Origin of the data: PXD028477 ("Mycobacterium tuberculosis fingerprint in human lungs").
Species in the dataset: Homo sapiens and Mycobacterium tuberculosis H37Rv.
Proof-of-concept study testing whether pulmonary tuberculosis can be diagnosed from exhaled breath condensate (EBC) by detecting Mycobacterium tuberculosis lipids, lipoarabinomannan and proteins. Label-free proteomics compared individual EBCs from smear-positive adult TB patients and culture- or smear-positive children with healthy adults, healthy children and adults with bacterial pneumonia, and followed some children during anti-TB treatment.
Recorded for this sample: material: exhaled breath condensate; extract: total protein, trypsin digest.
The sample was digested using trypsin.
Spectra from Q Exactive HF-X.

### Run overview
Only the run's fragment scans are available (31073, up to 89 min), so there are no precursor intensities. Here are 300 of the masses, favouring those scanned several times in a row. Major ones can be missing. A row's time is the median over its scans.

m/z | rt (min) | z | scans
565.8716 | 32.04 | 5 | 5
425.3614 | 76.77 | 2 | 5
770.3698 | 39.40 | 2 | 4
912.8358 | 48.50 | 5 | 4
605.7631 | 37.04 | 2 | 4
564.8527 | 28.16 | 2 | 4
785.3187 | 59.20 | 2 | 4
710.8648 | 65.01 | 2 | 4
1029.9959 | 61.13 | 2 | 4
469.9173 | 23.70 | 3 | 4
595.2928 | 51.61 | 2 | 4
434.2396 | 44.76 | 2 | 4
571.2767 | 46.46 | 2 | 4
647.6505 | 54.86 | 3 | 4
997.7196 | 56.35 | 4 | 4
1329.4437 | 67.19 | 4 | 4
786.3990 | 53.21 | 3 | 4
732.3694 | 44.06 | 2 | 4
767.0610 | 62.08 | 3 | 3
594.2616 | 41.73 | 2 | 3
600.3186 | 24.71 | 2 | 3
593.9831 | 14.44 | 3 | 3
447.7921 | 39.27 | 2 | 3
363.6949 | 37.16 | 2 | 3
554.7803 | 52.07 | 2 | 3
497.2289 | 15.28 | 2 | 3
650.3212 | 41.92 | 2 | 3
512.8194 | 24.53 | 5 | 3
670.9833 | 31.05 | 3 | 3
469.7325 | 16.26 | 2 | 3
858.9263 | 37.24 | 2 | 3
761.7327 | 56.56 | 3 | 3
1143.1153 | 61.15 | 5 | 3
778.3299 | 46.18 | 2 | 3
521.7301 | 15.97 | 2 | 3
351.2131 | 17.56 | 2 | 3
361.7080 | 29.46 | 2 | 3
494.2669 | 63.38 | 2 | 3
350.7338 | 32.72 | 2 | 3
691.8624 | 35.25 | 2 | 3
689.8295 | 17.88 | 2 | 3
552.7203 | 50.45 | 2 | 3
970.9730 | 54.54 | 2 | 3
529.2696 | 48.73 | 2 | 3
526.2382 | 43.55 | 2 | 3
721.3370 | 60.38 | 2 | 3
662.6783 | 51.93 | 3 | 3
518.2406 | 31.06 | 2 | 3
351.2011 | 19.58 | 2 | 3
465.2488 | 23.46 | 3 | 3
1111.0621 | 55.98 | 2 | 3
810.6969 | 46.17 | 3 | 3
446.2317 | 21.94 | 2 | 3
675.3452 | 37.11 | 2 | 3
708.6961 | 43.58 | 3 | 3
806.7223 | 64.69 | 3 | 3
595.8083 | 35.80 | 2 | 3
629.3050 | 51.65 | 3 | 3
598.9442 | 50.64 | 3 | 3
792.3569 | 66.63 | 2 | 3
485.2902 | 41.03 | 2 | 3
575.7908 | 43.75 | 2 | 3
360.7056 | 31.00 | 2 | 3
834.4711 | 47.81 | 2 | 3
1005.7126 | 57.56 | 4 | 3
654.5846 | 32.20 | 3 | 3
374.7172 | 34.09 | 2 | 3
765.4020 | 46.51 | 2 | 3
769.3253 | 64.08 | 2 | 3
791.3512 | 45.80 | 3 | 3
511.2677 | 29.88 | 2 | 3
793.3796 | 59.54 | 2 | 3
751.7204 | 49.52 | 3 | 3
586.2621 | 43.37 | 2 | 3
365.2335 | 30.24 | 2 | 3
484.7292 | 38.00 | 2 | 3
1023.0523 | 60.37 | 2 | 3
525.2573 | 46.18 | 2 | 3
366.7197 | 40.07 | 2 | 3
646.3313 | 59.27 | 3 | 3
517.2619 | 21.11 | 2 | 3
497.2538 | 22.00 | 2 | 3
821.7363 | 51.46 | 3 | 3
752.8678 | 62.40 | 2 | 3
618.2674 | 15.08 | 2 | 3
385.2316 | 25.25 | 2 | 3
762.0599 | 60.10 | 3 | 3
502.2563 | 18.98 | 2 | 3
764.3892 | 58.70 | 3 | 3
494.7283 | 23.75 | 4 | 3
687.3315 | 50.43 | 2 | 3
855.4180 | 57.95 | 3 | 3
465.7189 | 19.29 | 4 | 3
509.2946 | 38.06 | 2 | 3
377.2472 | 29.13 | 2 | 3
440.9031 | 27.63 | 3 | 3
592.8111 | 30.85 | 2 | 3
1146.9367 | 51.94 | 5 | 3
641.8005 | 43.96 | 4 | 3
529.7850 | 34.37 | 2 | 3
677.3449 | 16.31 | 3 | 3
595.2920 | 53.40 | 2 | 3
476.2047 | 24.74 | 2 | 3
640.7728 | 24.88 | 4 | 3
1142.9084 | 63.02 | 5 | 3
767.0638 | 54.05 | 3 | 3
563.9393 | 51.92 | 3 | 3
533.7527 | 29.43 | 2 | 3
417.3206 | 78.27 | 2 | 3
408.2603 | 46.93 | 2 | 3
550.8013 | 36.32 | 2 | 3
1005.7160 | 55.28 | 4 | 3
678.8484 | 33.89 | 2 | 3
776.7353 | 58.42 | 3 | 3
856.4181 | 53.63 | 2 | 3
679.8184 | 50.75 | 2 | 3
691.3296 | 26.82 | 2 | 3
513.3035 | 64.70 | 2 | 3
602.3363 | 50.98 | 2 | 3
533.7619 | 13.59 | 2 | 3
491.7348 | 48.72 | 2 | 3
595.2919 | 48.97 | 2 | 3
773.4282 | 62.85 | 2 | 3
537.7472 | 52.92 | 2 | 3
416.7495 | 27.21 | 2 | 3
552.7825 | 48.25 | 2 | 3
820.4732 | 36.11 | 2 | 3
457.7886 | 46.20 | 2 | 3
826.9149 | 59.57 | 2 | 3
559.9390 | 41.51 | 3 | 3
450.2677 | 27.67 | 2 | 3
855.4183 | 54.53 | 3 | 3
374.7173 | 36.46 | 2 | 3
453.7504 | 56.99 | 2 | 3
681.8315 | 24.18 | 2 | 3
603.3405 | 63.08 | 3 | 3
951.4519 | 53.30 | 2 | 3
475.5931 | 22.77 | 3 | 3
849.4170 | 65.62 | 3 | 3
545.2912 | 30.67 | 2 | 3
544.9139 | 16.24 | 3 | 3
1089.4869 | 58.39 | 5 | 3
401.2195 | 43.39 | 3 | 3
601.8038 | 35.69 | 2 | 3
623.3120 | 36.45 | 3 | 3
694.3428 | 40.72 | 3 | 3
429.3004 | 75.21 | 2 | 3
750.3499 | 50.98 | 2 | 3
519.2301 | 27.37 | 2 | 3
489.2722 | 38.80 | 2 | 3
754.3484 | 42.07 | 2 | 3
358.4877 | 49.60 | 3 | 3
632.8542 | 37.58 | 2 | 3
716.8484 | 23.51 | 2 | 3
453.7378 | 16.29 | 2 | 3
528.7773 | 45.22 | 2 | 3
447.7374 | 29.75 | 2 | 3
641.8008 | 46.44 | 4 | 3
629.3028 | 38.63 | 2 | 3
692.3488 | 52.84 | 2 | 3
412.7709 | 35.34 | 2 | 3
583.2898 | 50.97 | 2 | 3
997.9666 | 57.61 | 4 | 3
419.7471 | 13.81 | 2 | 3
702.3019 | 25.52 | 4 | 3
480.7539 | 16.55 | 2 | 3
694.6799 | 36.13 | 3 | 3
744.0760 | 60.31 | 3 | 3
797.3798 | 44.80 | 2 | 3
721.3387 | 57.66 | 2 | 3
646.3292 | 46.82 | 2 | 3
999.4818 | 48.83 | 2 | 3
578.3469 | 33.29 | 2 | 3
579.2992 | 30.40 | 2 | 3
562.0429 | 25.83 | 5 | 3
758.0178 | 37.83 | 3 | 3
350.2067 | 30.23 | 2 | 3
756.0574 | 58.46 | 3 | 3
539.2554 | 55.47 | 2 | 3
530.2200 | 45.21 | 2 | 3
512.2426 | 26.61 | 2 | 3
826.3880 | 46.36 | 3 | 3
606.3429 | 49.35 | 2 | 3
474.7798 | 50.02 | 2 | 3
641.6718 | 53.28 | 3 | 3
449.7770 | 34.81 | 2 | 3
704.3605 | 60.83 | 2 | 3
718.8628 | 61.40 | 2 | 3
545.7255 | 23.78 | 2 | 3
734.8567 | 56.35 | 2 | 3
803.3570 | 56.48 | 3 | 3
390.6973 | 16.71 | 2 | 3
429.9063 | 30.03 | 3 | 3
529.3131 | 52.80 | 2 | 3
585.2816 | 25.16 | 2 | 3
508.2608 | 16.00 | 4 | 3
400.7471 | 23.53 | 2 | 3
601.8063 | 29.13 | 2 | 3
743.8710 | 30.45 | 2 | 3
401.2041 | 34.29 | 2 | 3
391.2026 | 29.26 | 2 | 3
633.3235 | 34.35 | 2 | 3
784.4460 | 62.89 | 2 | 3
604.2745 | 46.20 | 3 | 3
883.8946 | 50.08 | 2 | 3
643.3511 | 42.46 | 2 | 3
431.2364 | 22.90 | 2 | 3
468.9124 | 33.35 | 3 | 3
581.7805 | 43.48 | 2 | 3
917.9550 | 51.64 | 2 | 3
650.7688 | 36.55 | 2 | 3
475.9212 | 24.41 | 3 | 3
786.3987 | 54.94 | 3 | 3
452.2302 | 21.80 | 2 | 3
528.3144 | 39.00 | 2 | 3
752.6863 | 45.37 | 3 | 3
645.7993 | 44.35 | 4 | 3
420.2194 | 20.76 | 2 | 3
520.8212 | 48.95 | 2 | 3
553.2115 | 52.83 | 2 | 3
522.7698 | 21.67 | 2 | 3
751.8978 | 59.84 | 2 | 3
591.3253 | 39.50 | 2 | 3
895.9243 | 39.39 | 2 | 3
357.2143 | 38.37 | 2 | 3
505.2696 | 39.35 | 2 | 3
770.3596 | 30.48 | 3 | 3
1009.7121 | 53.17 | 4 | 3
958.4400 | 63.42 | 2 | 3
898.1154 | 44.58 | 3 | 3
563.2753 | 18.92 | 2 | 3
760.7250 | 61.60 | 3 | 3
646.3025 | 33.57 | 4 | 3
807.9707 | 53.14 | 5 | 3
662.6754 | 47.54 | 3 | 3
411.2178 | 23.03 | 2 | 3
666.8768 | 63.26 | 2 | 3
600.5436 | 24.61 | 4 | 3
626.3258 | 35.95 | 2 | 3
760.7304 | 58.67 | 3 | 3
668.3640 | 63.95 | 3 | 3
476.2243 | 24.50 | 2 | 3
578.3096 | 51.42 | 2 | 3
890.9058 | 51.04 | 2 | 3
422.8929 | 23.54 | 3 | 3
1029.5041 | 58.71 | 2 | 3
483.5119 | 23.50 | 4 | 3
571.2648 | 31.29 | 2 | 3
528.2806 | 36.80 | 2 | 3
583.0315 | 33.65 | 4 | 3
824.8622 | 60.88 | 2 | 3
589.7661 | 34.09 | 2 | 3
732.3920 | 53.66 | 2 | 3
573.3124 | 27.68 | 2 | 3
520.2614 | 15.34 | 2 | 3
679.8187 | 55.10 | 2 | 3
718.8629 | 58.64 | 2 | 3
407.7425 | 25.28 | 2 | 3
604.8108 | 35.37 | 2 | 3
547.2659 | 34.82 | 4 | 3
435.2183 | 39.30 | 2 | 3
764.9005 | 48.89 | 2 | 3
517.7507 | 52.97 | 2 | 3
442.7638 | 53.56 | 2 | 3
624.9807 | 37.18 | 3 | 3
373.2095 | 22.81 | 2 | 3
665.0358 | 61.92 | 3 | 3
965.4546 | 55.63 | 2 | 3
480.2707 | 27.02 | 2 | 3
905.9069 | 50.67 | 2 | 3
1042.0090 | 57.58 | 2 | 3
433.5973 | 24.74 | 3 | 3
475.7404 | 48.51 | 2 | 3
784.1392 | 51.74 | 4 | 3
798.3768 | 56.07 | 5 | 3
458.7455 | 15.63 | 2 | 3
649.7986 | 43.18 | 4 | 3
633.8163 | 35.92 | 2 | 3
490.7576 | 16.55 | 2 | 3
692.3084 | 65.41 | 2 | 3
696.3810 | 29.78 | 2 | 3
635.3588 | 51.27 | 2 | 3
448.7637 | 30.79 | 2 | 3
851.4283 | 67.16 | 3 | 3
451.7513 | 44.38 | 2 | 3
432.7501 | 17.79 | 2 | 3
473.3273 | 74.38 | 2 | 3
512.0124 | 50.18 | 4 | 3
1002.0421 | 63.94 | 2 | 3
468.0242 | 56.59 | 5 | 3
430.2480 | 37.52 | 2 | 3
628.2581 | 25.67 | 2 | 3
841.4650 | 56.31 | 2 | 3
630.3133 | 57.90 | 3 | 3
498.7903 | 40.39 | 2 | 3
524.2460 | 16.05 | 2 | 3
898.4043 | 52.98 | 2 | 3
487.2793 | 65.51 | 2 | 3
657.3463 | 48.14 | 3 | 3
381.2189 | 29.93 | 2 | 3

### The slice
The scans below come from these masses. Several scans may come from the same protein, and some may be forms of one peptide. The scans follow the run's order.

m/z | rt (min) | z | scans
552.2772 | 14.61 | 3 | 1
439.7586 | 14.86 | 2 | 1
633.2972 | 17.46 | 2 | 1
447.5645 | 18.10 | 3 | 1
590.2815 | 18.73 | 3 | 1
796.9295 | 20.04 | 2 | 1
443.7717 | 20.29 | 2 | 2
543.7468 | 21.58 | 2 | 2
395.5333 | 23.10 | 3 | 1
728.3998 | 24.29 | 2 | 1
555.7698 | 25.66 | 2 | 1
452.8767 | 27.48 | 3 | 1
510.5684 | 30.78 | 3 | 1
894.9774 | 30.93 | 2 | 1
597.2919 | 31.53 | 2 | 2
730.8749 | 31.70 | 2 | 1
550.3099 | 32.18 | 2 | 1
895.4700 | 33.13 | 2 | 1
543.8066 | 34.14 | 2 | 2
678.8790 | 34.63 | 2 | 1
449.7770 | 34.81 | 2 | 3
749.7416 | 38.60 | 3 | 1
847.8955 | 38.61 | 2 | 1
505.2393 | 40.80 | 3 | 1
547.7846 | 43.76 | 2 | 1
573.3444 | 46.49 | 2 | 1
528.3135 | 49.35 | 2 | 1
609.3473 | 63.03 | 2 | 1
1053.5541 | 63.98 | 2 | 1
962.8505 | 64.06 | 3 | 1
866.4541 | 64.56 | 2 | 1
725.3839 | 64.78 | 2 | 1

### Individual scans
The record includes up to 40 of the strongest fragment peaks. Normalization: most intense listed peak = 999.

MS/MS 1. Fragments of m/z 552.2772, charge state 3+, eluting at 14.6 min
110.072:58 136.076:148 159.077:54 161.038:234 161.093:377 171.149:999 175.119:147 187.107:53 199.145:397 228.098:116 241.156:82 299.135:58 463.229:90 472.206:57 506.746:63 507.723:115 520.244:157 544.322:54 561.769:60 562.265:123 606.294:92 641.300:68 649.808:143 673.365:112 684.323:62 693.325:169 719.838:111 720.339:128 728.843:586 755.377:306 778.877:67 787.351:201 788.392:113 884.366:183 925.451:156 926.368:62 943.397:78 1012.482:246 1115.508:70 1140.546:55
Peak labels: 110.072 is immonium H; 159.077 is int(AS); 171.149 is a2; 175.119 is y1; 199.145 is b2; 463.229 is y7^2; 506.746 is y8^2; 544.322 is y4; 561.769 is y9-H2O^2; 562.265 is y9-NH3^2; 606.294 is y10^2; 641.300 is y11-NH3^2; 649.808 is y11^2; 673.365 is y5; 684.323 is y12-H2O^2; 693.325 is y12^2; 719.838 is y13-H2O^2; 720.339 is y13-H2O^2 M+1; 728.843 is y13^2; 788.392 is y6; 925.451 is y7; 1012.482 is y8; 1140.546 is y9
Suggested sequence: VVASSAQSHDEQLQR
ID confidence: 99%
Close rivals: none
Protein: SDR family NAD(P)-dependent oxidoreductase (J8J21_10830, A0ABD4PZ30, Mycobacterium tuberculosis)

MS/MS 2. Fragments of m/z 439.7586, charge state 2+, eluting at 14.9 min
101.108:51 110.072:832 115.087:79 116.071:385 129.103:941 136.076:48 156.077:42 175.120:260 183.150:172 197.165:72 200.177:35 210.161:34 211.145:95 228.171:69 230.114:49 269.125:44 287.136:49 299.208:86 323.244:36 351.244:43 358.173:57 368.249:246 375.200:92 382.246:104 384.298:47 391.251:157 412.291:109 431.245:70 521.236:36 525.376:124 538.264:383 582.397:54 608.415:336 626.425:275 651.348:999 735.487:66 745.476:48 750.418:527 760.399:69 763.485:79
Peak labels: 101.108 is a1; 136.076 is immonium Y; 175.120 is y1; 200.177 is a2; 210.161 is b2-H2O; 211.145 is b2-NH3; 228.171 is b2; 287.136 is y2-NH3; 323.244 is b3-H2O; 358.173 is y3-NH3; 375.200 is y3; 431.245 is prec-NH3^2; 521.236 is y4-NH3; 538.264 is y4; 651.348 is y5; 750.418 is y6
Suggested sequence: KVIYAER
ID confidence: 99%
Close rivals: none
Protein: Protein translocase subunit SecA 1 (secA1, P9WGP5, Mycobacterium tuberculosis)

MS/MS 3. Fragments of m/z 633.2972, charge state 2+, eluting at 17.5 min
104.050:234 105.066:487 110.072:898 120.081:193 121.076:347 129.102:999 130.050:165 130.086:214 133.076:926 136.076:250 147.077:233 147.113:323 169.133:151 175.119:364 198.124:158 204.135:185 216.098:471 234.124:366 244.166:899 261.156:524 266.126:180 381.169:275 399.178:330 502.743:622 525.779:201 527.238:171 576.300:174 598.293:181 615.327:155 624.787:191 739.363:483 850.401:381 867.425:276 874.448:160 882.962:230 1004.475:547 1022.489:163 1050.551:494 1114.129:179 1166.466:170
Peak labels: 110.072 is immonium H; 120.081 is immonium F; 129.102 is y1-H2O; 130.086 is y1-NH3; 136.076 is immonium Y; 147.113 is y1; 204.135 is y2; 234.124 is a2; 261.156 is y3; 266.126 is int(HQ); 381.169 is b3-H2O; 399.178 is b3; 502.743 is y9^2; 527.238 is b4; 576.300 is y6; 624.787 is prec-NH3^2; 739.363 is y7; 850.401 is y8-NH3; 867.425 is y8; 1004.475 is y9
Suggested sequence: NFHQYSVEGGK
ID confidence: 99%
Close rivals: none
Protein: Protein S100-A14 (S100A14, Q9HCY8, Homo sapiens)

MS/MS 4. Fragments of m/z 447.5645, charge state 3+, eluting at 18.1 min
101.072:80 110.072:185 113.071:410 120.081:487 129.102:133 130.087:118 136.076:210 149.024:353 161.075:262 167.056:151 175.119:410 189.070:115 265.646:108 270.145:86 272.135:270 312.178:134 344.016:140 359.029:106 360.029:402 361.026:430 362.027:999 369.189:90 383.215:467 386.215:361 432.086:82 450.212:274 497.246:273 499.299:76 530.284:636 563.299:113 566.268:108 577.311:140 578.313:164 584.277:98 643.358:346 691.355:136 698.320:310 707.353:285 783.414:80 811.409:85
Peak labels: 101.072 is immonium Q; 110.072 is immonium H; 120.081 is immonium F; 175.119 is y1; 265.646 is y4^2; 272.135 is b2; 312.178 is y2; 369.189 is b3; 383.215 is y3; 497.246 is b4; 530.284 is y4; 566.268 is b5-H2O; 584.277 is b5; 698.320 is b6; 783.414 is a7; 811.409 is b7
Suggested sequence: RDPQSNLFAHR
ID confidence: 99%
Close rivals: none
Protein: Glutamate--tRNA ligase (gltX, P9WFV9, Mycobacterium tuberculosis)

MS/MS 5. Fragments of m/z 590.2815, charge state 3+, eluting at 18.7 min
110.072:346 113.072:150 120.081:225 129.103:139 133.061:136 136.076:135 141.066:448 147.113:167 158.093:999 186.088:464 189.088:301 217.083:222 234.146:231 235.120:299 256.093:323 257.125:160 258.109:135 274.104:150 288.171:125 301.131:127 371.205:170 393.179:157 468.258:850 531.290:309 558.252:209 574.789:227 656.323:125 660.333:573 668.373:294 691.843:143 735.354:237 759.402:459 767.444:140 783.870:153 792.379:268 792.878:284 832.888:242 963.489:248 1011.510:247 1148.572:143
Peak labels: 110.072 is immonium H; 129.103 is y1-H2O; 136.076 is immonium Y; 147.113 is y1; 158.093 is a2; 186.088 is b2; 234.146 is y2; 235.120 is int(PH); 301.131 is int(YH); 371.205 is y3; 468.258 is y4; 574.789 is y10^2; 656.323 is y11^2; 668.373 is y6; 691.843 is y12^2; 735.354 is y13^2; 767.444 is y7; 783.870 is y14-NH3^2; 792.379 is y14^2; 792.878 is y14^2 M+1; 1011.510 is y9; 1148.572 is y10
Suggested sequence: NANSAYHDEVSLPHSK
ID confidence: 99%
Close rivals: none
Protein: Small ribosomal subunit protein uS8 (rpsH, P9WH27, Mycobacterium tuberculosis)

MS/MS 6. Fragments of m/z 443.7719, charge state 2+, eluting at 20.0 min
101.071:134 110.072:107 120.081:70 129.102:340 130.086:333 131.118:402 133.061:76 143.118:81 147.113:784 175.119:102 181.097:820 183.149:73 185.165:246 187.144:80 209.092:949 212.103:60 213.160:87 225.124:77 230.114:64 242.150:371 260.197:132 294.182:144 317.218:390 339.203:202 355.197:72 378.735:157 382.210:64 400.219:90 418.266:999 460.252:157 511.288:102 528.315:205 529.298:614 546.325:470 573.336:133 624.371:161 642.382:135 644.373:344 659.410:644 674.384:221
Peak labels: 101.071 is immonium Q; 129.102 is y1-H2O; 130.086 is y1-NH3; 147.113 is y1; 185.165 is a2; 213.160 is b2; 460.252 is y4; 573.336 is y5; 674.384 is y6
Suggested sequence: VLTIANQK
ID confidence: 98%
Close rivals: none
Protein: Probable chromosome partitioning protein ParA (parA, Q1LVD4, Mycobacterium tuberculosis)

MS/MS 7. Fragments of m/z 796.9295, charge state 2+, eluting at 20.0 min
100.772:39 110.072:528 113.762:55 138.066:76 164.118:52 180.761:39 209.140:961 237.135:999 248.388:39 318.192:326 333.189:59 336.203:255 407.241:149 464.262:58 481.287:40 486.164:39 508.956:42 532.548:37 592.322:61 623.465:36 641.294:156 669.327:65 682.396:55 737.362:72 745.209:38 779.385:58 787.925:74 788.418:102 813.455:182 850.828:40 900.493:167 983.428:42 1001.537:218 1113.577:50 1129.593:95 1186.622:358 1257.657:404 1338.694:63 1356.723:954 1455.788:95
Peak labels: 110.072 is immonium H; 209.140 is a2; 237.135 is b2; 318.192 is b3-H2O; 333.189 is y3; 336.203 is b3; 407.241 is b4; 464.262 is b5; 592.322 is b6; 787.925 is prec-H2O^2; 788.418 is prec-NH3^2; 813.455 is y8; 900.493 is y9; 1001.537 is y10; 1129.593 is y11; 1186.622 is y12; 1257.657 is y13; 1356.723 is y14; 1455.788 is y15
Suggested sequence: HVVAGQTSPANVVGTR
ID confidence: 99%
Close rivals: none
Protein: Immunogenic protein MPT70 (mpt70, P9WNF5, Mycobacterium tuberculosis)

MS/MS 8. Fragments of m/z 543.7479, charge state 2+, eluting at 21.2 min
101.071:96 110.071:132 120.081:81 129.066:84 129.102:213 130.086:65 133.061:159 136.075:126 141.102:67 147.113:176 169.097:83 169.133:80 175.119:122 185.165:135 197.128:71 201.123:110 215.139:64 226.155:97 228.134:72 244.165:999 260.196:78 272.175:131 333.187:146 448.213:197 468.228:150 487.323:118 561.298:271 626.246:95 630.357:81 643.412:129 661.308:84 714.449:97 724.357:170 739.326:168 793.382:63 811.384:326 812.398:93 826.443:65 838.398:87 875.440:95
Peak labels: 101.071 is a2; 129.066 is b2; 136.075 is immonium Y; 175.119 is y1; 333.187 is y3; 448.213 is y4; 561.298 is y5; 724.357 is y6; 793.382 is y7-H2O; 811.384 is y7
Suggested sequence: GAM(+15.99)SYLDASR
ID confidence: 99%
Close rivals: none
Protein: Probable chromosome partitioning protein ParA (parA, Q1LVD4, Mycobacterium tuberculosis)

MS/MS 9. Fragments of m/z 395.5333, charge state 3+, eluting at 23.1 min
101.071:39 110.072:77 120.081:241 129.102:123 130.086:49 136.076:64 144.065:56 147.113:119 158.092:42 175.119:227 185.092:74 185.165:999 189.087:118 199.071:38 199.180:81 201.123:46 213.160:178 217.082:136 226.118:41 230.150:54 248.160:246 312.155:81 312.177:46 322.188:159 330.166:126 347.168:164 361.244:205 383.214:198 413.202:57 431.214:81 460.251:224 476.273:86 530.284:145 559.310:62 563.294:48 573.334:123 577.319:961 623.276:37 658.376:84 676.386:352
Against scan 4, this peptide measures about 156.09 Da lighter. Shared peaks include scan 4's y1, y2, y3 and y4.
Peak labels: 101.071 is immonium Q; 110.072 is immonium H; 120.081 is immonium F; 158.092 is y1-NH3; 175.119 is y1; 185.092 is a2; 312.177 is y2; 322.188 is y5^2; 383.214 is y3; 530.284 is y4
Suggested sequence: DPQSNLFAHR
ID confidence: 99%
Close rivals: none
Protein: Glutamate--tRNA ligase (gltX, P9WFV9, Mycobacterium tuberculosis)

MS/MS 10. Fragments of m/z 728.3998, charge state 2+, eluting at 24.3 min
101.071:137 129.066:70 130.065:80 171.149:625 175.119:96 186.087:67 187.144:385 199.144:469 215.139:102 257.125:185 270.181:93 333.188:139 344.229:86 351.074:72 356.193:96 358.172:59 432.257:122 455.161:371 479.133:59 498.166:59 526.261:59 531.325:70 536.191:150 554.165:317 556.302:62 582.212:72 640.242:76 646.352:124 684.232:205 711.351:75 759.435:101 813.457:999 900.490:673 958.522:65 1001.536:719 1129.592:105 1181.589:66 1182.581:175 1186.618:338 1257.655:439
Compared with scan 7, the neutral mass is about 137.06 Da lighter. Recurring here: that scan's y3, y8, y9, y10, y11, y12 and y13. Shifted by that mass: scan 7's b3 to 199.144 (b2 here), b4 to 270.181 (b3 here).
Peak labels: 101.071 is immonium Q; 129.066 is int(AG); 171.149 is a2; 175.119 is y1; 186.087 is int(GQ); 199.144 is b2; 257.125 is int(AGQ); 270.181 is b3; 333.188 is y3; 356.193 is int(VAGQ); 358.172 is int(AGQT); 432.257 is y4; 531.325 is y5; 813.457 is y8; 900.490 is y9; 1001.536 is y10; 1129.592 is y11; 1186.618 is y12; 1257.655 is y13
Suggested sequence: VVAGQTSPANVVGTR
ID confidence: 99%
Close rivals: none
Protein: Immunogenic protein MPT70 (mpt70, P9WNF5, Mycobacterium tuberculosis)

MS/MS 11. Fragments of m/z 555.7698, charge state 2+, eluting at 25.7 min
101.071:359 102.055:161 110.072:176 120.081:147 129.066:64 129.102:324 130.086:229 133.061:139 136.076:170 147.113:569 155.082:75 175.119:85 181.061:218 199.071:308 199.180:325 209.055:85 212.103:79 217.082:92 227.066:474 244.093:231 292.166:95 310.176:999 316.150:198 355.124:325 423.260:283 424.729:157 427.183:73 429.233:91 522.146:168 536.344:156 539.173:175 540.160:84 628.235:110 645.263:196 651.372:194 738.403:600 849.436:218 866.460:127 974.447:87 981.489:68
Peak labels: 101.071 is immonium Q; 102.055 is a1; 129.102 is y1-H2O; 130.086 is y1-NH3; 136.076 is immonium Y; 147.113 is y1; 217.082 is a2; 227.066 is b2-H2O; 244.093 is int(DQ); 292.166 is y2-H2O; 310.176 is y2; 316.150 is int(SDL); 355.124 is b3-H2O; 423.260 is y3; 424.729 is y7-H2O^2; 429.233 is int(SDLI); 536.344 is y4; 651.372 is y5; 738.403 is y6; 849.436 is y7-NH3; 866.460 is y7; 981.489 is y8
Suggested sequence: EDQSDLIYK
ID confidence: 99%
Close rivals: none
Protein: Protein translocase subunit SecA 1 (secA1, P9WGP5, Mycobacterium tuberculosis)

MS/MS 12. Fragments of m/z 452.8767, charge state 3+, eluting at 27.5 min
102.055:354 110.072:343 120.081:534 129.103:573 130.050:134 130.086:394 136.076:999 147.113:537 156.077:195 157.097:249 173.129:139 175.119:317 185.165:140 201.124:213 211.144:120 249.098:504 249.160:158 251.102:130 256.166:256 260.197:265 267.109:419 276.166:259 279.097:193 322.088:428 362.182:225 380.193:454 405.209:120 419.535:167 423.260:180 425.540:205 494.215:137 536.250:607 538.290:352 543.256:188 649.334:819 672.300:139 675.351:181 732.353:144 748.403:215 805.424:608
Peak labels: 102.055 is a1; 110.072 is immonium H; 129.103 is y1-H2O; 130.086 is y1-NH3; 136.076 is immonium Y; 147.113 is y1; 249.098 is b2-H2O; 251.102 is int(DY-CO); 260.197 is y2; 267.109 is b2; 279.097 is int(DY); 362.182 is b3-H2O; 380.193 is b3; 423.260 is y3; 538.290 is y4; 543.256 is b4; 672.300 is b5
Suggested sequence: EHLYEM(+15.99)DYLK
ID confidence: 99%
Close rivals: none
Protein: Protein translocase subunit SecA 1 (secA1, P9WGP5, Mycobacterium tuberculosis)

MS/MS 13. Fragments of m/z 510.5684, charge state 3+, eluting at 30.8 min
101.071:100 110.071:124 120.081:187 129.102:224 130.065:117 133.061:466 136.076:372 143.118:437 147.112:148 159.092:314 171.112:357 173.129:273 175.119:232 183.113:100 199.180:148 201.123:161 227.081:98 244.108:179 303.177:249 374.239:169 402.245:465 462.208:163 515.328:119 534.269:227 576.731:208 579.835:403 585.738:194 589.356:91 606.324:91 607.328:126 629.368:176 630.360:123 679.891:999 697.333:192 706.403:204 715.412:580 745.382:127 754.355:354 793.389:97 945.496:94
Peak labels: 101.071 is immonium Q; 110.071 is immonium H; 175.119 is y1; 303.177 is y2; 402.245 is y3; 515.328 is y4; 630.360 is y5; 745.382 is y6; 945.496 is y8
Suggested sequence: DNM(+15.99)AHSLDDLVQR
ID confidence: 90%
Close rivals: none
Protein: Protein translocase subunit SecA 1 (secA1, P9WGP5, Mycobacterium tuberculosis)

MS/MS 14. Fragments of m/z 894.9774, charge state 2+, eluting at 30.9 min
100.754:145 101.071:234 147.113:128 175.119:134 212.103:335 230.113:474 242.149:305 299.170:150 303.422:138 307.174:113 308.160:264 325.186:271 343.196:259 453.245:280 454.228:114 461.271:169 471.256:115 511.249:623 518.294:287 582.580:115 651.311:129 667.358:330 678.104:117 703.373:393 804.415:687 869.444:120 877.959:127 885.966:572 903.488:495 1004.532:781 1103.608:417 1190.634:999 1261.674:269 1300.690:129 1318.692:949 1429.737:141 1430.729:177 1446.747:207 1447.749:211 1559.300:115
Peak labels: 101.071 is a1; 147.113 is y1; 212.103 is b2-H2O; 230.113 is b2; 242.149 is int(LQ); 299.170 is int(LQG); 325.186 is b3-H2O; 343.196 is b3; 453.245 is b4-H2O; 454.228 is b4-NH3; 461.271 is y4; 471.256 is b4; 511.249 is b5-NH3; 518.294 is y5; 703.373 is y7; 804.415 is y8; 885.966 is prec-H2O^2; 903.488 is y9; 1004.532 is y10; 1103.608 is y11; 1190.634 is y12; 1261.674 is y13; 1300.690 is y14-H2O; 1318.692 is y14; 1429.737 is y15-NH3; 1430.729 is y15-NH3 M+1; 1446.747 is y15; 1447.749 is y15 M+1
Suggested sequence: QTLQGASVTVTGQGNSLK
ID confidence: 99%
Close rivals: none
Protein: Immunogenic protein MPT70 (mpt70, P9WNF5, Mycobacterium tuberculosis)

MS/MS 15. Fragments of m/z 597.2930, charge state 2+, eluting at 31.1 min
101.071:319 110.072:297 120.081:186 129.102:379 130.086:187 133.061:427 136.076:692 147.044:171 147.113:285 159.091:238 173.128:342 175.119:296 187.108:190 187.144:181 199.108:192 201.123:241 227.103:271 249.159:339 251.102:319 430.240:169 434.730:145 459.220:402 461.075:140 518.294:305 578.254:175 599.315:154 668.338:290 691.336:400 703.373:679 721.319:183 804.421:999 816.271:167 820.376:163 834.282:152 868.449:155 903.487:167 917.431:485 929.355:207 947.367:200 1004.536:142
Peak labels: 101.071 is immonium Q; 129.102 is y1-H2O; 130.086 is y1-NH3; 147.113 is y1; 227.103 is b2-CH4SO; 518.294 is y5; 703.373 is y7; 804.421 is y8; 903.487 is y9; 1004.536 is y10
Suggested sequence: (+42.01)-M(+15.99)TVTGQGNSLK
ID confidence: 95%
Close rivals: none
Protein: a variant or close relative of Immunogenic protein MPT70 (mpt70, P9WNF5, Mycobacterium tuberculosis)
Apparently also in the isolation window: YLPELDSSNR/2 at m/z 597.29, with 175.119 is y1; 578.254 is y5; 691.336 is y6; 820.376 is y7; 917.431 is y8

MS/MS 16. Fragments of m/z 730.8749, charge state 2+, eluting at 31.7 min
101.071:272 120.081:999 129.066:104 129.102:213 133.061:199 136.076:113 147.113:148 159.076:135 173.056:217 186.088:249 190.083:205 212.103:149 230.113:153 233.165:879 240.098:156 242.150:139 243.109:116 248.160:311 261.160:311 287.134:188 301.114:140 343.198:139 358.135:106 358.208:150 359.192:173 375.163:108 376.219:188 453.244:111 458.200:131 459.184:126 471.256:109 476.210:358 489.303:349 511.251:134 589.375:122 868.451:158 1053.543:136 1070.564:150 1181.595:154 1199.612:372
Relative to scan 14, the neutral mass is about 328.20 Da lighter. The peaks in common include scan 14's b2, b3 and b4. Shifted by that mass: that scan's y4 to 133.061 (y1 here), y5 to 190.083 (y2 here), y7 to 375.163 (y4 here), y8 to 476.210 (y5 here).
Peak labels: 101.071 is a1; 133.061 is y1; 173.056 is y2-NH3; 190.083 is y2; 212.103 is b2-H2O; 230.113 is b2; 243.109 is int(GQG); 287.134 is int(TGQ); 301.114 is y3-NH3; 343.198 is b3; 358.135 is y4-NH3; 359.192 is int(ASVT); 375.163 is y4; 453.244 is b4-H2O; 458.200 is y5-H2O; 459.184 is y5-NH3; 471.256 is b4; 476.210 is y5; 511.251 is b5-NH3; 868.451 is b9-H2O
Suggested sequence: QTLQGASVTVTGQGN
ID confidence: 99%
Close rivals: none
Protein: Immunogenic protein MPT70 (mpt70, P9WNF5, Mycobacterium tuberculosis)

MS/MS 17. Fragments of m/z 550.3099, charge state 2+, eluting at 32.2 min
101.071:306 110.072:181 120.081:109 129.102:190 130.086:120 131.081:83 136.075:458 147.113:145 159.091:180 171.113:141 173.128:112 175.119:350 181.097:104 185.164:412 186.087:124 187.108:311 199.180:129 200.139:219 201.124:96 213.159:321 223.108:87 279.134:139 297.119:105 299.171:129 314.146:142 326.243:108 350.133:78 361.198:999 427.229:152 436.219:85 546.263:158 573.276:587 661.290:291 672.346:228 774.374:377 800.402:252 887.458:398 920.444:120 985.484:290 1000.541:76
Peak labels: 101.071 is immonium Q; 175.119 is y1; 185.164 is a2; 213.159 is b2; 326.243 is b3; 546.263 is y4; 661.290 is y5; 774.374 is y6; 887.458 is y7; 1000.541 is y8
Suggested sequence: VLILDQENR
ID confidence: 99%
Close rivals: none
Protein: KsdD-like steroid dehydrogenase Rv0785 (Rv0785, P71838, Mycobacterium tuberculosis) (or a close relative)
Apparently also in the isolation window: IGQQVPDWR/2 at m/z 549.79, with 171.113 is b2; 299.171 is b3; 361.198 is y2; 427.229 is b4; 573.276 is y4; 672.346 is y5; 800.402 is y6; 985.484 is y8

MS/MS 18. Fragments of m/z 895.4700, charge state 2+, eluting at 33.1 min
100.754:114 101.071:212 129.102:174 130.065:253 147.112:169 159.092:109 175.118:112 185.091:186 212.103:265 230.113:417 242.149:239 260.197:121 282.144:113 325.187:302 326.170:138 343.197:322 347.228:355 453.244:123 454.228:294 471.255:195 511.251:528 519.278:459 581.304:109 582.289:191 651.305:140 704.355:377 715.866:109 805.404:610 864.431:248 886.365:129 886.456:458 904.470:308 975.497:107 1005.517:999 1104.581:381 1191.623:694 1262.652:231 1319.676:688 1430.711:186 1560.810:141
Relative to scan 14, this peptide measures about 0.99 Da heavier. Recurring here: scan 14's b2, b3, b4 and y1. Shifted by that mass: scan 14's y5 to 519.278, y7 to 704.355, y8 to 805.404, y9 to 904.470, y10 to 1005.517.
Peak labels: 101.071 is a1; 129.102 is y1-H2O; 147.112 is y1; 212.103 is b2-H2O; 230.113 is b2; 242.149 is int(LQ); 260.197 is y2; 325.187 is b3-H2O; 326.170 is b3-NH3; 343.197 is b3; 347.228 is y3; 453.244 is b4-H2O; 454.228 is b4-NH3; 471.255 is b4; 511.251 is b5-NH3; 519.278 is y5; 581.304 is b6-H2O; 582.289 is b6-NH3; 704.355 is y7; 715.866 is y15-NH3^2; 805.404 is y8; 886.456 is b9; 904.470 is y9; 1005.517 is y10; 1104.581 is y11; 1191.623 is y12; 1262.652 is y13; 1319.676 is y14; 1430.711 is y15-NH3; 1560.810 is y16
Suggested sequence: QTLQGASVTVTGQGN(+0.98)SLK
ID confidence: 98%
Close rivals: none
Protein: Immunogenic protein MPT70 (mpt70, P9WNF5, Mycobacterium tuberculosis)

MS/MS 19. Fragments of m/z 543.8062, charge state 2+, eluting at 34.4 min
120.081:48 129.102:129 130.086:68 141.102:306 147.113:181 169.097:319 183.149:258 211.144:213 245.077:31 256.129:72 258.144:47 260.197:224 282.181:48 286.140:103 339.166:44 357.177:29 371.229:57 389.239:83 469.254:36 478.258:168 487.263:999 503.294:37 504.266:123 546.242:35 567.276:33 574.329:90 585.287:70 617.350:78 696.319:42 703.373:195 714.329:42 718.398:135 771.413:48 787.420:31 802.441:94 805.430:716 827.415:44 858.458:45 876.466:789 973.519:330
Peak labels: 129.102 is y1-H2O; 130.086 is y1-NH3; 141.102 is int(PA-CO); 147.113 is y1; 169.097 is int(PA); 183.149 is a2; 211.144 is b2; 245.077 is int(DE); 256.129 is int(PAS); 260.197 is y2; 282.181 is b3; 357.177 is int(PAST); 371.229 is y3-H2O; 389.239 is y3; 478.258 is y9-H2O^2; 487.263 is y9^2; 504.266 is y4; 617.350 is y5; 718.398 is y6; 787.420 is y7-H2O; 805.430 is y7; 827.415 is b8; 858.458 is y8-H2O; 876.466 is y8; 973.519 is y9
Suggested sequence: LPASTIDELK
ID confidence: 99%
Close rivals: none
Protein: Immunogenic protein MPT70 (mpt70, P9WNF5, Mycobacterium tuberculosis)
Apparently also in the isolation window: DGLVEASGALR/2 at m/z 544.29, with 286.140 is b3; 503.294 is y5; 574.329 is y6; 585.287 is b6; 703.373 is y7; 802.441 is y8

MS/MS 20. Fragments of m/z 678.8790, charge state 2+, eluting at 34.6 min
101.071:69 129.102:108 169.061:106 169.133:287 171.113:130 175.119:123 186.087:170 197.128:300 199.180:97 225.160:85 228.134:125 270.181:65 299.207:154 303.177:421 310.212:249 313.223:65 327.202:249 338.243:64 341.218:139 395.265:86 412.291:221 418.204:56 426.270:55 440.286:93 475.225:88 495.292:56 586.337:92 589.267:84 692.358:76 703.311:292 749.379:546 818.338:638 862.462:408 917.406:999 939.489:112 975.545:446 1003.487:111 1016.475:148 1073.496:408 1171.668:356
Peak labels: 101.071 is immonium Q; 169.061 is b2-NH3; 175.119 is y1; 186.087 is b2; 310.212 is int(PVL); 495.292 is b5; 586.337 is y11^2; 692.358 is y6; 749.379 is y7; 862.462 is y8; 975.545 is y9; 1171.668 is y11
Suggested sequence: GQPVLIGTTSVER
ID confidence: 99%
Close rivals: none
Protein: Protein translocase subunit SecA 1 (secA1, P9WGP5, Mycobacterium tuberculosis)

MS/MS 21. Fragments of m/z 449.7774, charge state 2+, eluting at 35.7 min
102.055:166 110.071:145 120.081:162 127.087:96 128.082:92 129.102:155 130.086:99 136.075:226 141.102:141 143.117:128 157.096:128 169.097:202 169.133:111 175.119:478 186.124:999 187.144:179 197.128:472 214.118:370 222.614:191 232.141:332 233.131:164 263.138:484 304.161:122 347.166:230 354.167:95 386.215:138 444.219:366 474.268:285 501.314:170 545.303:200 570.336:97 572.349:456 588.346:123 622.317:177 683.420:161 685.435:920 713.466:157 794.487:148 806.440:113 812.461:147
Peak labels: 175.119 is y1; 186.124 is a2; 214.118 is b2; 501.314 is y4; 572.349 is y5; 685.435 is y6
Suggested sequence: NVLAVINR
ID confidence: 98%
Close rivals: none
Protein: Histidine N-alpha-methyltransferase (egtD, P9WN47, Mycobacterium tuberculosis)
Apparently also in the isolation window: LHEELLAVPDGR/3 at m/z 450.25, with 232.141 is y2; 347.166 is y3; 444.219 is y4; 622.317 is b5; 806.440 is b7

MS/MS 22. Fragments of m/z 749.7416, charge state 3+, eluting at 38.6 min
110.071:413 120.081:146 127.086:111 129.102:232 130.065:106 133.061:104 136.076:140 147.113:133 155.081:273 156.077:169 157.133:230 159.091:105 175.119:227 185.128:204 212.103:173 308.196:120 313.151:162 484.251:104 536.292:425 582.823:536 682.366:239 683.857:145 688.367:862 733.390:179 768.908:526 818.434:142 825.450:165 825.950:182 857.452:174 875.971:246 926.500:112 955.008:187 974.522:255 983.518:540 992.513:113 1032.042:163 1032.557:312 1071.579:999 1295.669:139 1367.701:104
Peak labels: 110.071 is immonium H; 127.086 is int(PG-CO); 155.081 is int(PG); 157.133 is a2; 175.119 is y1; 185.128 is b2; 212.103 is int(PGG); 313.151 is int(PGGT); 536.292 is y10^2; 683.857 is y13^2; 688.367 is y21^3; 733.390 is y14^2; 768.908 is y15^2; 818.434 is y7; 825.450 is y16^2; 825.950 is y16^2 M+1; 857.452 is b19-H2O^2; 875.971 is y17^2; 926.500 is y18^2; 955.008 is y19^2; 974.522 is y9; 983.518 is y20^2; 1032.042 is y21^2; 1071.579 is y10; 1295.669 is y12
Suggested sequence: LAPGGTTIAVASHPGVSNTELVR
ID confidence: 99%
Close rivals: none
Protein: SDR family NAD(P)-dependent oxidoreductase (J8J21_10830, A0ABD4PZ30, Mycobacterium tuberculosis)

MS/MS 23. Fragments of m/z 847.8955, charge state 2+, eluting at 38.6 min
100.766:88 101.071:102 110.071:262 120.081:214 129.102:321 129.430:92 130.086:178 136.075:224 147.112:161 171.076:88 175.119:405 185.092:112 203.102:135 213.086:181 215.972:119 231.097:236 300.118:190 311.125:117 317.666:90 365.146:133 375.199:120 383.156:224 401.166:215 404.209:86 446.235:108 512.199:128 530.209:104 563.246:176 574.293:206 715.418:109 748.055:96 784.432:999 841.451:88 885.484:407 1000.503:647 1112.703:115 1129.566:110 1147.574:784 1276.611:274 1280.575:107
Peak labels: 120.081 is immonium F; 175.119 is y1; 203.102 is a2; 213.086 is b2-H2O; 231.097 is b2; 300.118 is b3-H2O; 375.199 is y3; 401.166 is b4-H2O; 446.235 is y4; 530.209 is b5-H2O; 574.293 is y6; 784.432 is y8; 885.484 is y9; 1000.503 is y10; 1129.566 is y11-H2O; 1147.574 is y11; 1276.611 is y12
Suggested sequence: ETSTEFDTPIGAAAER
ID confidence: 99%
Close rivals: none
Protein: Probable chromosome partitioning protein ParA (parA, Q1LVD4, Mycobacterium tuberculosis)

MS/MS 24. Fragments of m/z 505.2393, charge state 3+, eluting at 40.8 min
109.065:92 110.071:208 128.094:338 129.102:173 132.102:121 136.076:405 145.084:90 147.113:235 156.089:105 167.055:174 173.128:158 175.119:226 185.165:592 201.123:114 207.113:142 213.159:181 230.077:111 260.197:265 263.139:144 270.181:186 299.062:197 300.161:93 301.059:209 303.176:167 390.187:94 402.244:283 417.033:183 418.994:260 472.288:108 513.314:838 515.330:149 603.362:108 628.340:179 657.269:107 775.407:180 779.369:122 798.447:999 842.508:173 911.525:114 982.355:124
Compared with scan 13, this peptide measures about 15.99 Da lighter. The peaks in common include that scan's y1, y2, y3 and y4.
Peak labels: 110.071 is immonium H; 175.119 is y1; 230.077 is b2; 303.176 is y2; 402.244 is y3; 515.330 is y4; 982.355 is b9-NH3
Suggested sequence: DNMAHSLDDLVQR
ID confidence: 90%
Close rivals: none
Protein: Protein translocase subunit SecA 1 (secA1, P9WGP5, Mycobacterium tuberculosis)
Apparently also in the isolation window: VLGIDPIQR/2 at m/z 505.80, with 213.159 is b2; 270.181 is b3; 513.314 is y4; 628.340 is y5; 798.447 is y7; 911.525 is y8

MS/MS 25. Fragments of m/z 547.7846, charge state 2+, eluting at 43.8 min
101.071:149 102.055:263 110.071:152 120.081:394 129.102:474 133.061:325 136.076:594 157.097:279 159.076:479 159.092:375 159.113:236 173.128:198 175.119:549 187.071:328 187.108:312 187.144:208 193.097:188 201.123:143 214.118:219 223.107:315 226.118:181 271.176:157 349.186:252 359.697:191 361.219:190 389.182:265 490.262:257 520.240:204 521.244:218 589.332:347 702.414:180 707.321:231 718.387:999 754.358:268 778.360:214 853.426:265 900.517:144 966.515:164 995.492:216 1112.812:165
Peak labels: 102.055 is immonium E; 120.081 is immonium F; 129.102 is a2; 136.076 is immonium Y; 157.097 is b2; 175.119 is y1; 214.118 is b3; 271.176 is y2-NH3; 359.697 is y6^2; 718.387 is y6; 995.492 is y9
Suggested sequence: VGGYPFEGLR
ID confidence: 99%
Close rivals: none
Protein: Probable CoA-transferase Rv1866 (Rv1866, P95149, Mycobacterium tuberculosis)
Apparently also in the isolation window: KVPQVSTPTLVEVSR/3 at m/z 547.32, with 361.219 is y3; 490.262 is y4; 589.332 is y5; 702.414 is y6; 900.517 is y8

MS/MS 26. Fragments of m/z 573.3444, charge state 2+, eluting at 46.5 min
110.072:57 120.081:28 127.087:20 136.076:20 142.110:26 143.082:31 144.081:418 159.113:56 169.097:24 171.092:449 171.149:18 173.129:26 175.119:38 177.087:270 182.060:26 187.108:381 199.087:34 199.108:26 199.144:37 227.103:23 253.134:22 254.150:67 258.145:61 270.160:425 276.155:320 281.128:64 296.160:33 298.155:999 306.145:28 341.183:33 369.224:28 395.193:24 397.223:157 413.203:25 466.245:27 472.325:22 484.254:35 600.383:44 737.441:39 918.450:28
Peak labels: 110.072 is immonium H; 175.119 is y1; 296.160 is b3; 369.224 is y6^2; 472.325 is y4; 600.383 is y5; 737.441 is y6
Suggested sequence: (-17.03)-QLALHQALIR
ID confidence: 90%
Close rivals: none
Protein: Glutamate--tRNA ligase (gltX, P9WFV9, Mycobacterium tuberculosis)

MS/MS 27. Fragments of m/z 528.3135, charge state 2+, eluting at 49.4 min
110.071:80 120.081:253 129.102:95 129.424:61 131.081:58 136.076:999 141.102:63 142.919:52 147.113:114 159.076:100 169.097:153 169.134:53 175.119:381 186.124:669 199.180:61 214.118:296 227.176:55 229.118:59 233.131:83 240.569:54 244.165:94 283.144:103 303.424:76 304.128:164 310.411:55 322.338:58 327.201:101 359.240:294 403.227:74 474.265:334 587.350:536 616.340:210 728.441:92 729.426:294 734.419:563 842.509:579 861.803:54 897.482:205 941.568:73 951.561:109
Peak labels: 175.119 is y1; 186.124 is a2; 214.118 is b2; 327.201 is b3; 403.227 is y3; 616.340 is y5; 729.426 is y6; 842.509 is y7; 941.568 is y8
Suggested sequence: NVLLNVIDR
ID confidence: 99%
Close rivals: none
Protein: Protein translocase subunit SecA 1 (secA1, P9WGP5, Mycobacterium tuberculosis)
Apparently also in the isolation window: GTYFIDLAR/2 at m/z 528.28, with 159.076 is b2; 359.240 is y3; 474.265 is y4; 587.350 is y5; 734.419 is y6; 897.482 is y7

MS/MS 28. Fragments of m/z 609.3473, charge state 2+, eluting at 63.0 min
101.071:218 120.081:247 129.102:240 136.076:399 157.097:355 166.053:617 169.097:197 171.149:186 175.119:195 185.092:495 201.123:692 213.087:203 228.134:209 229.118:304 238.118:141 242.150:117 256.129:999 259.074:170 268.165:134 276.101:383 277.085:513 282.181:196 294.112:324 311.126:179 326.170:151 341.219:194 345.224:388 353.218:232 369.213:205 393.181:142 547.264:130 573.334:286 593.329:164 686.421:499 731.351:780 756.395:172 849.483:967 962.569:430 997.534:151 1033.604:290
Peak labels: 136.076 is immonium Y; 157.097 is a2; 169.097 is int(PA); 175.119 is y1; 185.092 is b2; 201.123 is int(LD-CO); 228.134 is a3; 229.118 is int(LD); 238.118 is b3-H2O; 256.129 is b3; 282.181 is int(PAL); 341.219 is a4; 345.224 is y3; 369.213 is b4; 573.334 is y5; 686.421 is y6; 849.483 is y7; 962.569 is y8; 1033.604 is y9
Suggested sequence: SPALYLLDGLR
ID confidence: 99%
Close rivals: none
Protein: Diacylglycerol acyltransferase/mycolyltransferase Ag85A (fbpA, P9WQP3, Mycobacterium tuberculosis)

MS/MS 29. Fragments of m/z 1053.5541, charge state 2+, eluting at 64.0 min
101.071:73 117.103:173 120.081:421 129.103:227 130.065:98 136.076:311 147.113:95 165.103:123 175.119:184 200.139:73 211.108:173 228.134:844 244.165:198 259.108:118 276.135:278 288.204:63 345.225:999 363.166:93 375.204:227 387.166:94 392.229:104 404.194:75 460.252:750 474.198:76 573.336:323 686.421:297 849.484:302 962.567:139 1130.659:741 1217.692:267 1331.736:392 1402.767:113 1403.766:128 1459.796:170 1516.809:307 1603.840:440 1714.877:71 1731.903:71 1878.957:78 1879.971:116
Compared with scan 28, the neutral mass is about 888.41 Da heavier. The peaks in common include that scan's y1, y3, y5, y6, y7 and y8.
Peak labels: 101.071 is immonium Q; 120.081 is immonium F; 136.076 is immonium Y; 175.119 is y1; 200.139 is a2; 211.108 is b2-NH3; 228.134 is b2; 276.135 is int(QF); 288.204 is y2; 345.225 is y3; 363.166 is int(FQS); 375.204 is b3; 404.194 is int(QFQ); 460.252 is y4; 573.336 is y5; 686.421 is y6; 849.484 is y7; 962.567 is y8; 1130.659 is y10; 1217.692 is y11; 1331.736 is y12; 1402.767 is y13; 1403.766 is y13 M+1; 1459.796 is y14; 1516.809 is y15; 1603.840 is y16; 1714.877 is y17-NH3; 1731.903 is y17; 1878.957 is y18; 1879.971 is y18 M+1
Suggested sequence: VQFQSGGANSPALYLLDGLR
ID confidence: 99%
Close rivals: none
Protein: Diacylglycerol acyltransferase/mycolyltransferase Ag85A (fbpA, P9WQP3, Mycobacterium tuberculosis)

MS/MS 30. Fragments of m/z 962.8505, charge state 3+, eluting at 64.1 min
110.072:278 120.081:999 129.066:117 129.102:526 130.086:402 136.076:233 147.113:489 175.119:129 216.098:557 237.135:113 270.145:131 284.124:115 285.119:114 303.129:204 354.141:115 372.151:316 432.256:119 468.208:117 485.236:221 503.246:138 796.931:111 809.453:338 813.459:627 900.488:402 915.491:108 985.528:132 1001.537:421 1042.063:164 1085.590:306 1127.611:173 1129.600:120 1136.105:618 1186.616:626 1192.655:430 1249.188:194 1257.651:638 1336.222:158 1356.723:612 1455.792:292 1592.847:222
Compared with scan 7, the neutral mass is about 1293.69 Da heavier. Shared peaks include scan 7's y8, y9, y10, y11, y12, y13, y14 and y15.
Peak labels: 110.072 is immonium H; 129.066 is int(AG); 136.076 is immonium Y; 175.119 is y1; 216.098 is b2; 237.135 is int(HV); 285.119 is b3-H2O; 303.129 is b3; 372.151 is b4-H2O; 432.256 is y4; 485.236 is b5-H2O; 503.246 is b5; 796.931 is y16^2; 813.459 is y8; 900.488 is y9; 985.528 is y19^2; 1001.537 is y10; 1042.063 is y20^2; 1085.590 is y21^2; 1129.600 is y11; 1136.105 is y22^2; 1186.616 is y12; 1192.655 is y23^2; 1249.188 is y24^2; 1257.651 is y13; 1336.222 is y26^2; 1356.723 is y14; 1455.792 is y15; 1592.847 is y16
Suggested sequence: TNSSLLTSILTYHVVAGQTSPANVVGTR
ID confidence: 99%
Close rivals: none
Protein: Immunogenic protein MPT70 (mpt70, P9WNF5, Mycobacterium tuberculosis)

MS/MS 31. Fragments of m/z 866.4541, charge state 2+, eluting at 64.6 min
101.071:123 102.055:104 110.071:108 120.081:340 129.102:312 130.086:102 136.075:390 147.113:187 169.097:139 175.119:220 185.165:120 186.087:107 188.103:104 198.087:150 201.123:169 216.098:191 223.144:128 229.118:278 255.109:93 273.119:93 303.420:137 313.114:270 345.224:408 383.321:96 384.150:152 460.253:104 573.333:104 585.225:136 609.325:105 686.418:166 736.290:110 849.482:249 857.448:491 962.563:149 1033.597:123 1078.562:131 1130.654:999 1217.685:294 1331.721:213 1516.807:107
Compared with scan 29, the neutral mass is about 374.20 Da lighter. The peaks in common include that scan's y5, y6, y7, y8, y10, y11, y12 and y15.
Peak labels: 101.071 is a1; 136.075 is immonium Y; 169.097 is int(PA); 175.119 is y1; 186.087 is int(AN); 188.103 is a2; 198.087 is b2-H2O; 201.123 is int(LD-CO); 216.098 is b2; 229.118 is int(LD); 255.109 is b3-H2O; 273.119 is b3; 313.114 is b4-NH3; 345.224 is y3; 384.150 is b5-NH3; 460.253 is y4; 573.333 is y5; 585.225 is b7-NH3; 686.418 is y6; 849.482 is y7; 857.448 is prec-H2O^2; 962.563 is y8; 1033.597 is y9; 1130.654 is y10; 1217.685 is y11; 1331.721 is y12; 1516.807 is y15
Suggested sequence: QSGGANSPALYLLDGLR
ID confidence: 99%
Close rivals: none
Protein: Diacylglycerol acyltransferase/mycolyltransferase Ag85A (fbpA, P9WQP3, Mycobacterium tuberculosis)

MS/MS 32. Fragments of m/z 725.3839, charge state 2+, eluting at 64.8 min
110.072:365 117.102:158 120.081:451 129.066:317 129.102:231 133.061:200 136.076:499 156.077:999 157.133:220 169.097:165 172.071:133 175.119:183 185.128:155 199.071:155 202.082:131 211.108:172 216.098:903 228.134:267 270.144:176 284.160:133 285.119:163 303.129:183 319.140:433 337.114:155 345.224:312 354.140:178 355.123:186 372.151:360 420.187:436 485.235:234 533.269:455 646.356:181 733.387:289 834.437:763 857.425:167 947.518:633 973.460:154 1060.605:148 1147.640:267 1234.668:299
Peak labels: 110.072 is immonium H; 136.076 is immonium Y; 156.077 is y1; 199.071 is b2-NH3; 202.082 is int(NS); 216.098 is b2; 285.119 is b3-H2O; 303.129 is b3; 319.140 is y2; 372.151 is b4-H2O; 420.187 is y3; 485.235 is b5-H2O; 533.269 is y4; 646.356 is y5; 733.387 is y6; 834.437 is y7; 947.518 is y8; 1060.605 is y9; 1147.640 is y10; 1234.668 is y11
Suggested sequence: TNSSLLTSILTYH
ID confidence: 99%
Close rivals: none
Protein: Immunogenic protein MPT70 (mpt70, P9WNF5, Mycobacterium tuberculosis)

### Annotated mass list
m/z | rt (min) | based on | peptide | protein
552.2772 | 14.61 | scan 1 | VVASSAQSHDEQLQR | SDR family NAD(P)-dependent oxidoreductase (A0ABD4PZ30)
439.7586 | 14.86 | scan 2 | KVIYAER | secA1
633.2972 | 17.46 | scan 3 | NFHQYSVEGGK | S100A14
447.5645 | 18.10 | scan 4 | RDPQSNLFAHR | gltX
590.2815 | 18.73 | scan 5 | NANSAYHDEVSLPHSK | rpsH
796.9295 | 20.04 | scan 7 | HVVAGQTSPANVVGTR | mpt70
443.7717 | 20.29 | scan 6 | VLTIANQK | parA
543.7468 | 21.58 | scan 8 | GAM(+15.99)SYLDASR | parA
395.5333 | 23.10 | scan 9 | DPQSNLFAHR | gltX
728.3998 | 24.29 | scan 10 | VVAGQTSPANVVGTR | mpt70
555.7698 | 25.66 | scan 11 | EDQSDLIYK | secA1
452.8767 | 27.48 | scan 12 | EHLYEM(+15.99)DYLK | secA1
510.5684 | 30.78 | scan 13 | DNM(+15.99)AHSLDDLVQR | secA1
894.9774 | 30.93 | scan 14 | QTLQGASVTVTGQGNSLK | mpt70
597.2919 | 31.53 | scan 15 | (+42.01)-M(+15.99)TVTGQGNSLK | a variant or close relative of mpt70
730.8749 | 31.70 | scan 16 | QTLQGASVTVTGQGN | mpt70
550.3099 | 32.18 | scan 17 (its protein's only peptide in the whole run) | VLILDQENR | Rv0785 (or a close relative) (rests on one peptide)
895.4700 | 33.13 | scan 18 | QTLQGASVTVTGQGN(+0.98)SLK | mpt70
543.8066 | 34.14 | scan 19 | LPASTIDELK | mpt70
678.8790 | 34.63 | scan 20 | GQPVLIGTTSVER | secA1
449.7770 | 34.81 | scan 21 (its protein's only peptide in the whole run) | NVLAVINR | egtD (rests on one peptide)
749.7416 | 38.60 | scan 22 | LAPGGTTIAVASHPGVSNTELVR | SDR family NAD(P)-dependent oxidoreductase (A0ABD4PZ30)
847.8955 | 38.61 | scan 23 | ETSTEFDTPIGAAAER | parA
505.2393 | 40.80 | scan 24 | DNMAHSLDDLVQR | secA1
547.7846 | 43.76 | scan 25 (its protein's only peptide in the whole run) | VGGYPFEGLR | Rv1866 (rests on one peptide)
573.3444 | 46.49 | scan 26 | (-17.03)-QLALHQALIR | gltX
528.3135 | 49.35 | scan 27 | NVLLNVIDR | secA1
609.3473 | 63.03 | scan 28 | SPALYLLDGLR | fbpA
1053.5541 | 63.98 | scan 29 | VQFQSGGANSPALYLLDGLR | fbpA
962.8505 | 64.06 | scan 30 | TNSSLLTSILTYHVVAGQTSPANVVGTR | mpt70
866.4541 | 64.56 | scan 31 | QSGGANSPALYLLDGLR | fbpA
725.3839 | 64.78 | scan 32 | TNSSLLTSILTYH | mpt70

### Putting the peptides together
- Scans 1 and 22: 2 peptides of SDR family NAD(P)-dependent oxidoreductase (J8J21_10830, A0ABD4PZ30, Mycobacterium tuberculosis). These scans cover residues 194-216 and 272-286 of its 303 residues.
- Scans 2, 11, 12, 13, 20, 24 and 27: 6 peptides of Protein translocase subunit SecA 1 (secA1, P9WGP5, Mycobacterium tuberculosis). These scans cover residues 188-200, 402-410, 430-442, 653-659, 769-777 and 781-790 of its 949 residues.
- Scans 4, 9 and 26: 3 peptides of Glutamate--tRNA ligase (gltX, P9WFV9, Mycobacterium tuberculosis). These scans cover residues 225-234 and 261-271 of its 490 residues.
- Scans 6, 8 and 23: 3 peptides of Probable chromosome partitioning protein ParA (parA, Q1LVD4, Mycobacterium tuberculosis). These scans cover residues 51-66, 86-93 and 323-332 of its 347 residues.
- Scans 7, 10, 14, 15, 16, 18, 19, 30 and 32: 8 peptides of Immunogenic protein MPT70 (mpt70, P9WNF5, Mycobacterium tuberculosis) or of its close relatives.
- Scans 28, 29 and 31: 3 peptides of Diacylglycerol acyltransferase/mycolyltransferase Ag85A (fbpA, P9WQP3, Mycobacterium tuberculosis). These scans cover residues 67-86 of its 338 residues.